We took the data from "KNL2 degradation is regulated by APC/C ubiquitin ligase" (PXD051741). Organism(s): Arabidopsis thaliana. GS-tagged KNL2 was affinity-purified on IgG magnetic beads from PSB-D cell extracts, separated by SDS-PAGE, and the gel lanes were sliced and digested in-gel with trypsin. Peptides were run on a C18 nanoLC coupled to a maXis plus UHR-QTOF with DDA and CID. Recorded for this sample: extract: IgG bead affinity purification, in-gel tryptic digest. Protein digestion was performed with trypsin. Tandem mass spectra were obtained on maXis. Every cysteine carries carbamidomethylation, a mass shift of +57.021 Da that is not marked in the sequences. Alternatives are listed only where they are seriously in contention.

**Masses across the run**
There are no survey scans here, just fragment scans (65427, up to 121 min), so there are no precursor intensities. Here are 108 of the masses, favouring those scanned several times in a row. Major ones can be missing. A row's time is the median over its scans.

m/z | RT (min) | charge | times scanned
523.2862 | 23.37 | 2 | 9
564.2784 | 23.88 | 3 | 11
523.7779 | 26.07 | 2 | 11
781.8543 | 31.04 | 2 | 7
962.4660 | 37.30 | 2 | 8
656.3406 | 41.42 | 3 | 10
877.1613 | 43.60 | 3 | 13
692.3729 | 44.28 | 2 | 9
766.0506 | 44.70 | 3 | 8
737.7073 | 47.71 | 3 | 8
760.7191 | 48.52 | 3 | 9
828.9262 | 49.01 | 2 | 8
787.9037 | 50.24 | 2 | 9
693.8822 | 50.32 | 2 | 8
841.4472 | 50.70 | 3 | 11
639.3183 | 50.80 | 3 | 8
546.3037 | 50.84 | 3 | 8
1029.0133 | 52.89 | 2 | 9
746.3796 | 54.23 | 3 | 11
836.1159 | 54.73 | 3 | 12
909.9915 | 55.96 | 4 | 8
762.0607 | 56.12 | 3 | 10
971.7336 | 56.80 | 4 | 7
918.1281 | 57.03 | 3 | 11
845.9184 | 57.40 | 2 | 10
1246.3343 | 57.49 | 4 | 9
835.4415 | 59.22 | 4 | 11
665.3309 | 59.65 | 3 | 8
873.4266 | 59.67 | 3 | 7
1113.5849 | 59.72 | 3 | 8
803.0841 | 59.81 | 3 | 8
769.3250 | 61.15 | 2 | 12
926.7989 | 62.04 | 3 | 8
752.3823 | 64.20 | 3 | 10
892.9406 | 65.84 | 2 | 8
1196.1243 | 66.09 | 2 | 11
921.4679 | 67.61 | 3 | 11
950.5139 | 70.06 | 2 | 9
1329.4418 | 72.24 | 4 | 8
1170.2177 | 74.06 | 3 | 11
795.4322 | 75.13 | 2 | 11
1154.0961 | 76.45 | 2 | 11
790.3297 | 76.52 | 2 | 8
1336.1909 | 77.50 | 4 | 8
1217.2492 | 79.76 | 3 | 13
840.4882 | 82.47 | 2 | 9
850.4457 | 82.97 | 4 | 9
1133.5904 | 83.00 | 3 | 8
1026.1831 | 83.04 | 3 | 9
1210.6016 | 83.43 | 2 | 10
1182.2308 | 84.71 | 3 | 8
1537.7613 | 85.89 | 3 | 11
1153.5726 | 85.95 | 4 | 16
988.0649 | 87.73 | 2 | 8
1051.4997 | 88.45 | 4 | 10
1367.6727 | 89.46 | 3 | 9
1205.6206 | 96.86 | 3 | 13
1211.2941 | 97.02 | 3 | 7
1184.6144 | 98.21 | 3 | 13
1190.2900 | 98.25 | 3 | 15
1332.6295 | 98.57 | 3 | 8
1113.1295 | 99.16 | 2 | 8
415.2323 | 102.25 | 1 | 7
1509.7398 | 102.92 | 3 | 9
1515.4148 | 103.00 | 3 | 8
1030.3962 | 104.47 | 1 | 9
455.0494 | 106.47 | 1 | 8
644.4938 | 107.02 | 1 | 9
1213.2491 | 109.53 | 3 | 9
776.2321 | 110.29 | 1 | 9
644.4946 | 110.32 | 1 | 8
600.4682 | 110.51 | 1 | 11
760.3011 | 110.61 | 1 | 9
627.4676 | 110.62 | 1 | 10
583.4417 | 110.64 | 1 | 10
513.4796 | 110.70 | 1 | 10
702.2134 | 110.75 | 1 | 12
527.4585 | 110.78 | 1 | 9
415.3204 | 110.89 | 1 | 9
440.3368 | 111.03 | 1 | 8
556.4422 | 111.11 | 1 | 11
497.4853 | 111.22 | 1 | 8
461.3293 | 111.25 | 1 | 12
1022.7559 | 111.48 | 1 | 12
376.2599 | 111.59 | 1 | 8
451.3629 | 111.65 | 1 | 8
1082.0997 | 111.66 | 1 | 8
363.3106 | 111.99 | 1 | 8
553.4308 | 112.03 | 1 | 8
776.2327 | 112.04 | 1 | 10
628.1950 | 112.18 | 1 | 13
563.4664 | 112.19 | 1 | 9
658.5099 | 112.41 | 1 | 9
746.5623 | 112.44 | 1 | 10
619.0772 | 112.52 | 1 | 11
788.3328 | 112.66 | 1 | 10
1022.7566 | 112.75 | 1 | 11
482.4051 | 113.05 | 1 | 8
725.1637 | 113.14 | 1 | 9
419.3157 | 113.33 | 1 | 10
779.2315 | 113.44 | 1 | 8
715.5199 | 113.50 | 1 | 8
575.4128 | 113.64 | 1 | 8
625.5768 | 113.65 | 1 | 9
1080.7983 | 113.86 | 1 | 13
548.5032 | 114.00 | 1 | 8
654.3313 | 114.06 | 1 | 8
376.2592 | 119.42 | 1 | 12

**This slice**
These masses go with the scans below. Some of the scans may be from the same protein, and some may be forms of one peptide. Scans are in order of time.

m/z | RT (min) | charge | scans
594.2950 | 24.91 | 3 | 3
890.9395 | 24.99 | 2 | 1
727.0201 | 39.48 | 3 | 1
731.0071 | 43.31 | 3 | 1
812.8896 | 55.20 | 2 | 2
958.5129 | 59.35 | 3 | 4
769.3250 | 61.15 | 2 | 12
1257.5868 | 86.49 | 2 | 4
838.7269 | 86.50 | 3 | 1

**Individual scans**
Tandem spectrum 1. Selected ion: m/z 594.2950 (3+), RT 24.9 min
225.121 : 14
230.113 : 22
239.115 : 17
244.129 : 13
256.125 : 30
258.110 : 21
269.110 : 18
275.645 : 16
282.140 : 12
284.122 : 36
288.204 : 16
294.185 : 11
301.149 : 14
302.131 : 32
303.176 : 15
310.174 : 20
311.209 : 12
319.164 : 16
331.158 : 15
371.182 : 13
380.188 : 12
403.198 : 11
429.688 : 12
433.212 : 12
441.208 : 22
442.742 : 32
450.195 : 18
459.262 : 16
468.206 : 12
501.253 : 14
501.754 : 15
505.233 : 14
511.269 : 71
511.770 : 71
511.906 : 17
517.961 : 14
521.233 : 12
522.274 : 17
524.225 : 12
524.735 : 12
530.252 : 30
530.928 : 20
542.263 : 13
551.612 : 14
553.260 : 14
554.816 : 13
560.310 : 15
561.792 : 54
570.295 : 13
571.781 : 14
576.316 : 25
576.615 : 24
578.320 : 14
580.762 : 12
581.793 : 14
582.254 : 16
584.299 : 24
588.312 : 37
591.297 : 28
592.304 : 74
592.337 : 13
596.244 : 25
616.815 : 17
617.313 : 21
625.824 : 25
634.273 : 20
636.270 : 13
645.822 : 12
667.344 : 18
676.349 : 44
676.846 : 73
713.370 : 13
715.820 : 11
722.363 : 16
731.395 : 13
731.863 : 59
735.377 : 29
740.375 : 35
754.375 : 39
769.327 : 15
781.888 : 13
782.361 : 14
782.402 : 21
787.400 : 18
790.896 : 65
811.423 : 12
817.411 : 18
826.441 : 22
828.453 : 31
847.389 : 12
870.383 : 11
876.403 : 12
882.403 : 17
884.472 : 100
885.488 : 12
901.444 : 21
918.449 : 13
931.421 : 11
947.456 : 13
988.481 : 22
Peak identities:
884.472	y8
442.742	y8^2
511.269	y9^2
561.792	y10^2
625.824	y11^2
676.349	y12^2
740.375	y13^2
790.896	y14^2
302.131	b3
576.316	y5-17
713.370	y6-17
616.815	y11-18^2
617.313	y11-17^2
667.344	y12-18^2
731.863	y13-17^2
781.888	y14-18^2
817.411	y15-18^2
284.122	b3-18
301.149	int. ATQ
331.158	int. TQT
511.770	y9^2 13C
Shortlist: {"(ac)-SATQTQTHGPHSLAFR": 0.90}

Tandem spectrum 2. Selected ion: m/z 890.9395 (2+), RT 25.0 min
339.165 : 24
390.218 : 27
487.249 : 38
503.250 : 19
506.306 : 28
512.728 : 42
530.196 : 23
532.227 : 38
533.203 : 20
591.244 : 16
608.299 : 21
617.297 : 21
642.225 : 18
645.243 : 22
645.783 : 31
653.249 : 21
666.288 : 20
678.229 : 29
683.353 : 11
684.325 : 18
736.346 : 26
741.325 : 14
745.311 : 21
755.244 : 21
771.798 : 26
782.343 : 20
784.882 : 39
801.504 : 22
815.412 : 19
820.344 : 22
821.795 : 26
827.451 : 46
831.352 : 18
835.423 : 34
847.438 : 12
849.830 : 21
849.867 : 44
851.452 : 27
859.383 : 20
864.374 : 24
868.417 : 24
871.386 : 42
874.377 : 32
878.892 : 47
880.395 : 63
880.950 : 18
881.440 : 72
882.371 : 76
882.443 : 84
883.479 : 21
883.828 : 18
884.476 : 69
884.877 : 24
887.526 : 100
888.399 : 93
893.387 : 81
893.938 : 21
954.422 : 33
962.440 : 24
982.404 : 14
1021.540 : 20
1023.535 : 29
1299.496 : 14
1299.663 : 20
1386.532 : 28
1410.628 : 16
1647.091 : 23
Peak identities:
506.306	y4
827.451	y7
884.476	y8
1021.540	y9
954.422	b9
880.395	b8-17
882.443	p-17^2
Shortlist: {"(ac)-SATQTQTHGPHSLAFR": 0.90}

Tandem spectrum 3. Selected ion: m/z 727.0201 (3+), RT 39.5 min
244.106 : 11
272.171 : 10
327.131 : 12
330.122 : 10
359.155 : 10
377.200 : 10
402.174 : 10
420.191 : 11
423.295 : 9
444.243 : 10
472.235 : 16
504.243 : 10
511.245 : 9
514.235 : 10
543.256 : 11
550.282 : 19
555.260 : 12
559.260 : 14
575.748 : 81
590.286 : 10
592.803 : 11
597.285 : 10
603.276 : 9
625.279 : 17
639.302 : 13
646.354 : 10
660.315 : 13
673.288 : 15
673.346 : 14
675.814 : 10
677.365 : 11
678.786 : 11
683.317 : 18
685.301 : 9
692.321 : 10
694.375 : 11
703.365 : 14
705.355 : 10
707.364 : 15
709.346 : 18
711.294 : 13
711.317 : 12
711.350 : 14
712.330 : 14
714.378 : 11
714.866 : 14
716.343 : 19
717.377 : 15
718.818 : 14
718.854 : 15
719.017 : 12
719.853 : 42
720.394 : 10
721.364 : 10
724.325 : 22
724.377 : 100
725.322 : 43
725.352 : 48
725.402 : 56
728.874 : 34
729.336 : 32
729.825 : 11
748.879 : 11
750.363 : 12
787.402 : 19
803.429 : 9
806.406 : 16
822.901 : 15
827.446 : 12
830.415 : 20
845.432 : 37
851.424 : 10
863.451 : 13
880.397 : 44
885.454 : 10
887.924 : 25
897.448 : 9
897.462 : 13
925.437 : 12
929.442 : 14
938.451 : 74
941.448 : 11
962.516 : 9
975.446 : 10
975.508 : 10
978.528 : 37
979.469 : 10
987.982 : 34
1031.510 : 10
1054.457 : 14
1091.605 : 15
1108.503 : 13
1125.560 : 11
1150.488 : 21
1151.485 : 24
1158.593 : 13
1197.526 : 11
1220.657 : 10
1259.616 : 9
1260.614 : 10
Peak identities:
750.363	y8
863.451	y9
962.516	y10
830.415	y17^2
887.924	y18^2
938.451	y19^2
987.982	y20^2
880.397	b9
845.432	y9-18
929.442	y19-18^2
979.469	y20-17^2
Shortlist: {"GFVTDSVSSEHAVIGGDSVSTK": 0.90}

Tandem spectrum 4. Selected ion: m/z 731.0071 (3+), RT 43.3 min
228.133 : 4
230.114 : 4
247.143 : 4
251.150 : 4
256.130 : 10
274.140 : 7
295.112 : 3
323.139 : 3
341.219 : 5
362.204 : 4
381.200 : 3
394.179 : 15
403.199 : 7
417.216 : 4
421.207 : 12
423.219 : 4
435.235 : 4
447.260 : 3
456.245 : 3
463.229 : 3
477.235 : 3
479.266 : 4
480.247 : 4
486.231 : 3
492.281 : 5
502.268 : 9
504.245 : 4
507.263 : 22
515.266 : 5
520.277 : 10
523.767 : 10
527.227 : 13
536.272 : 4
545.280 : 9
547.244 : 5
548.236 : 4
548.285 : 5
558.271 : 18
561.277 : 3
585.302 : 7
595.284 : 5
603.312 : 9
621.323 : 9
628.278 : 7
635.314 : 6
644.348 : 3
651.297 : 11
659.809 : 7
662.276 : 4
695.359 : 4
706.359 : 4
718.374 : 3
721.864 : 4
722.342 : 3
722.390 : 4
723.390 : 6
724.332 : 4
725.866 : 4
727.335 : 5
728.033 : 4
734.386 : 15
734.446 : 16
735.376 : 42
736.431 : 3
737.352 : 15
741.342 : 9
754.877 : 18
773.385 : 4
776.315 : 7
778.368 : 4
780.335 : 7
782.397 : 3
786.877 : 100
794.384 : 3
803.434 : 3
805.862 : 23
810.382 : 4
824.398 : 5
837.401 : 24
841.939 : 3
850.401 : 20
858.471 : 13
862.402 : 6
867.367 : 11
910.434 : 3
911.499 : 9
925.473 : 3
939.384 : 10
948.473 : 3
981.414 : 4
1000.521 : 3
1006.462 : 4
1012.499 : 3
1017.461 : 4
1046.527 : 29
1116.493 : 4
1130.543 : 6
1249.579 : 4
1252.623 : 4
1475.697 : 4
Peak identities:
547.244	y5
662.276	y6
776.315	y7
939.384	y8
722.390	b7
1252.623	b12
803.434	b8-18
561.277	b11-18^2
Shortlist: {"ELGAHTLVCSALYNDADGER": 0.90}
Another precursor seems to contribute: SSVFVTPPQGM(ox)PVSQSWSQK (3+, m/z 731.69): b3 274.140, y3 362.204, b4 421.207, b5 520.277, y4 548.285, b6 621.323, y5 635.314, b7 718.374, y7 850.401, y9 1046.527, y13 1475.697

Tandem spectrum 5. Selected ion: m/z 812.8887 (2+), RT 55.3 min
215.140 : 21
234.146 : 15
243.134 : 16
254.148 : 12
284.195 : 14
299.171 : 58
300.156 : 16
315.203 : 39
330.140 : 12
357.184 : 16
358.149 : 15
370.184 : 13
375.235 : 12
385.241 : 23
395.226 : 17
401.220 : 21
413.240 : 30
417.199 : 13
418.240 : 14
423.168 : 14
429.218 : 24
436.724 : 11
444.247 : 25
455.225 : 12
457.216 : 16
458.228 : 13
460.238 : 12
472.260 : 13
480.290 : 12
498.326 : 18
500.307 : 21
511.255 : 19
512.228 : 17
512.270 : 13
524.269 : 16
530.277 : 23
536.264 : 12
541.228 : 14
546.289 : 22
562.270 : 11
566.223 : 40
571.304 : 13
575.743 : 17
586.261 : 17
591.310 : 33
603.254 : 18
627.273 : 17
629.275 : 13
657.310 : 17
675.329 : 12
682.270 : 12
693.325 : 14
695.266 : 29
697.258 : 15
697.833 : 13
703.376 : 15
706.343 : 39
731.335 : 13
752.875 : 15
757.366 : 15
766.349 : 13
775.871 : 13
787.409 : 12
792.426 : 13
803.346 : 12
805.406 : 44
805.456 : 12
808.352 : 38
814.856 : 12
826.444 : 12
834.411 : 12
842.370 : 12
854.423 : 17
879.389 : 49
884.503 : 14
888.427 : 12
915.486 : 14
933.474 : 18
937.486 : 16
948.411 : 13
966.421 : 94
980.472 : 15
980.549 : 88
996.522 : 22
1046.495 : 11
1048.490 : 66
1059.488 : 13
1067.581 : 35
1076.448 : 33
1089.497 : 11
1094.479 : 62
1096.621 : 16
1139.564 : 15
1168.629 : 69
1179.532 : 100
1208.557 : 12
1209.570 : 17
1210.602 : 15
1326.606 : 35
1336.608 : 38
Peak identities:
315.203	y3
444.247	y4
591.310	y5
706.343	y6
805.406	y7
933.474	y8
1048.490	y9
1179.532	y10
1326.606	y11
299.171	b3
787.409	y7-18
458.228	y8-18^2
429.218	b4-17
803.346	b7-17
Shortlist: {"ANLFMDQVDFEPAK": 0.99}

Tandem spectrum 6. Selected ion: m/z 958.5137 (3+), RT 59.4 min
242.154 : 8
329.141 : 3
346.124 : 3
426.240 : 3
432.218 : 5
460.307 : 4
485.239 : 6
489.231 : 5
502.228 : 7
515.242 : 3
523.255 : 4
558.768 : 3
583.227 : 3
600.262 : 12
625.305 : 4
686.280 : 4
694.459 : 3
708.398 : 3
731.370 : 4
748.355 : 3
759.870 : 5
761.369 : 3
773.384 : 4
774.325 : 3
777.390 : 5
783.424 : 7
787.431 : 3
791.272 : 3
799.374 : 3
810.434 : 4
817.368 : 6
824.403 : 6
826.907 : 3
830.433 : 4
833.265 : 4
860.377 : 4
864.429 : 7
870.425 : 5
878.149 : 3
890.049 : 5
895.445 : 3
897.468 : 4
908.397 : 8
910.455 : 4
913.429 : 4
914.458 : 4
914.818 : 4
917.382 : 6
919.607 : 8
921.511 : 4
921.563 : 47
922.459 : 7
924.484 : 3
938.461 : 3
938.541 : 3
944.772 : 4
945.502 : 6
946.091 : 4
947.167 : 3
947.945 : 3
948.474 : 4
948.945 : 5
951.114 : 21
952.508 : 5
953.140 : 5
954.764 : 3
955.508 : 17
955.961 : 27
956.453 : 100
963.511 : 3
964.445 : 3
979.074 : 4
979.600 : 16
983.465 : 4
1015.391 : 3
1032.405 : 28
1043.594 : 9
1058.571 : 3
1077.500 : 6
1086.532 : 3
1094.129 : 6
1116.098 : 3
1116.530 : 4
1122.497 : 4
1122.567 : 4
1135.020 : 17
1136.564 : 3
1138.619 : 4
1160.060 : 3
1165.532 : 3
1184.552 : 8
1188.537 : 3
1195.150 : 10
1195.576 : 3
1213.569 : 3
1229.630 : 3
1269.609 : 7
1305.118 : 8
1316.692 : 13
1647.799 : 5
Peak identities:
694.459	y6
919.607	y8
460.307	y8^2
921.563	y18^2
979.074	y19^2
1043.594	y20^2
1094.129	y21^2
1195.150	y23^2
1316.692	y25^2
485.239	b4
600.262	b5
917.382	b8
1032.405	b9
1015.391	b9-17
952.508	p-18^3
346.124	int. TED
Shortlist: {"LQNEDSTEDPPTSGLSGLIPKPPVIIR": 0.90}

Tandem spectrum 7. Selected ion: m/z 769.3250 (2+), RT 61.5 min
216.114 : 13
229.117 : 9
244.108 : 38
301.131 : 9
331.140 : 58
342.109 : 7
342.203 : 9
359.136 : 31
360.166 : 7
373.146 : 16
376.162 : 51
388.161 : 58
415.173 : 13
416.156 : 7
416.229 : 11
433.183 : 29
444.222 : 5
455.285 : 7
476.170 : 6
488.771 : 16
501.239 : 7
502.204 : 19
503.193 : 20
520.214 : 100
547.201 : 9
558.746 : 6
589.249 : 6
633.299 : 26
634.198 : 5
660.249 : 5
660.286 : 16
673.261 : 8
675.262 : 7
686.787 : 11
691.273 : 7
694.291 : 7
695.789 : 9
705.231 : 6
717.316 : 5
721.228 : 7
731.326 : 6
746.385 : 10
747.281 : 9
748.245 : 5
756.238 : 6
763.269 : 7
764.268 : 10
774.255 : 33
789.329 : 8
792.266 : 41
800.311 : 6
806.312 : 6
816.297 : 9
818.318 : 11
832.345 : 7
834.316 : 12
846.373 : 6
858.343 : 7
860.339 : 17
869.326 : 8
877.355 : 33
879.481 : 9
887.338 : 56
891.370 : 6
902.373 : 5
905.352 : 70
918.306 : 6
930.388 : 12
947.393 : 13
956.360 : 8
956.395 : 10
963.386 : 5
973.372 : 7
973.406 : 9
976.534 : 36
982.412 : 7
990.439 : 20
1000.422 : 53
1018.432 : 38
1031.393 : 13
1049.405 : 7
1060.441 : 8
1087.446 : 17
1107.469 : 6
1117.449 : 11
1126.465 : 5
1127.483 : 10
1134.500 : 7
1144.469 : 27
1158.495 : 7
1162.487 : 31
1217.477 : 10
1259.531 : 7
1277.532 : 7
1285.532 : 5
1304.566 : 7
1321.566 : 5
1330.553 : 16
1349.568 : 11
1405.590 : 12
Peak identities: none made
Shortlist: no peptide assigned

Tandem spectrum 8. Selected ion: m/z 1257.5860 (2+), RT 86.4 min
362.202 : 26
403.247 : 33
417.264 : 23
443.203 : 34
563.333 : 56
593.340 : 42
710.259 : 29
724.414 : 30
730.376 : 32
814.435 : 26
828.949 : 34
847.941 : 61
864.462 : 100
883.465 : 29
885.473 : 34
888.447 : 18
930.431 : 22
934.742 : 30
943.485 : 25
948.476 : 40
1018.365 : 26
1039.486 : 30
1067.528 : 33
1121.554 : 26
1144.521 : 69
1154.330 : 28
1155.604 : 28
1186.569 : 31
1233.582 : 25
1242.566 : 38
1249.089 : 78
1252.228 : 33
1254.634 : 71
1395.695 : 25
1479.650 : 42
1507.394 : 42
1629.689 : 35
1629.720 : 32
Peak identities:
593.340	y5
864.462	y8
1629.689	y15
814.435	b7
885.473	b8
1186.569	b11
417.264	y3-18
1249.089	p-17^2
Shortlist: {"IDPFDLLAGEDFSDDPSSASLFR": 0.60, "anything else": 0.40}

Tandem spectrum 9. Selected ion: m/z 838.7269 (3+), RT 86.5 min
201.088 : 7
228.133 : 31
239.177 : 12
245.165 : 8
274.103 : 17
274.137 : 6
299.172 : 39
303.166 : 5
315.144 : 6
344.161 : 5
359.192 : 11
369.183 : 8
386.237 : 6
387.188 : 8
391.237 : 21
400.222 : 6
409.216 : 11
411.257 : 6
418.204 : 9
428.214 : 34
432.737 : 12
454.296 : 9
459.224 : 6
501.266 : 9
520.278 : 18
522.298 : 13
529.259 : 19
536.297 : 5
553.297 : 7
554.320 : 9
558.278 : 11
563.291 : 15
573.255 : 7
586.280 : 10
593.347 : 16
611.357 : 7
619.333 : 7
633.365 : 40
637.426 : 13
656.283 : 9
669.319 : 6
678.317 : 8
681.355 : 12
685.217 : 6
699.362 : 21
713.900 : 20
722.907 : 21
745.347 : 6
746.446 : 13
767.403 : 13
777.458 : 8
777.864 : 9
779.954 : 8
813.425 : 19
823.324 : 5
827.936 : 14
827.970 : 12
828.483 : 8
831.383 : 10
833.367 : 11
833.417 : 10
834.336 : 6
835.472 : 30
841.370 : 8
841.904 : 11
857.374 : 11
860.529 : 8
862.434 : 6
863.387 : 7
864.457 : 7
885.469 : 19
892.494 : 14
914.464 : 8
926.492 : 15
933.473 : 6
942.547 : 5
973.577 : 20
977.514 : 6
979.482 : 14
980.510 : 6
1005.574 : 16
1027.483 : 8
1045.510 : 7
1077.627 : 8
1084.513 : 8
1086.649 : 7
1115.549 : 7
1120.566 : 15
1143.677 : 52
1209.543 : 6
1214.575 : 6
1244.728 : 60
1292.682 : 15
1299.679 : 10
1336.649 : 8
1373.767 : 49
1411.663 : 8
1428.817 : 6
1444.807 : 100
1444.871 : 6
Peak identities:
522.298	y4
767.403	y7
864.457	y8
432.737	y8^2
979.482	y9
885.469	b8
Shortlist: {"IDPFDLLAGEDFSDDPSSASLFR": 0.90}

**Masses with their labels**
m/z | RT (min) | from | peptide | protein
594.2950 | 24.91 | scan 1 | (ac)-SATQTQTHGPHSLAFR | TRAPPC13
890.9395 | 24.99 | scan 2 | (ac)-SATQTQTHGPHSLAFR | TRAPPC13
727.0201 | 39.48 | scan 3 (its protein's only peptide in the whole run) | GFVTDSVSSEHAVIGGDSVSTK | BCE2 (rests on one peptide)
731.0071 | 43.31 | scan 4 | ELGAHTLVCSALYNDADGER | TRAPPC13
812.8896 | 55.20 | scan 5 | ANLFMDQVDFEPAK | TRAPPC13
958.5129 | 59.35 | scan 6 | LQNEDSTEDPPTSGLSGLIPKPPVIIR | TRAPPC13
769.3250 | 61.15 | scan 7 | unlabelled | -
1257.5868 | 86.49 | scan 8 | IDPFDLLAGEDFSDDPSSASLFR (uncertain) | TRAPPC13, if the peptide is right
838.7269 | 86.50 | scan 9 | IDPFDLLAGEDFSDDPSSASLFR | TRAPPC13

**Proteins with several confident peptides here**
- Scans 1, 2, 4, 5, 6 and 9: 5 peptides of At2g47960/T9J23.10 (TRAPPC13, O82263). These scans cover residues 2-17, 34-56, 164-183, 223-236 and 243-269 of its 442 residues. Scan 8 may belong here too.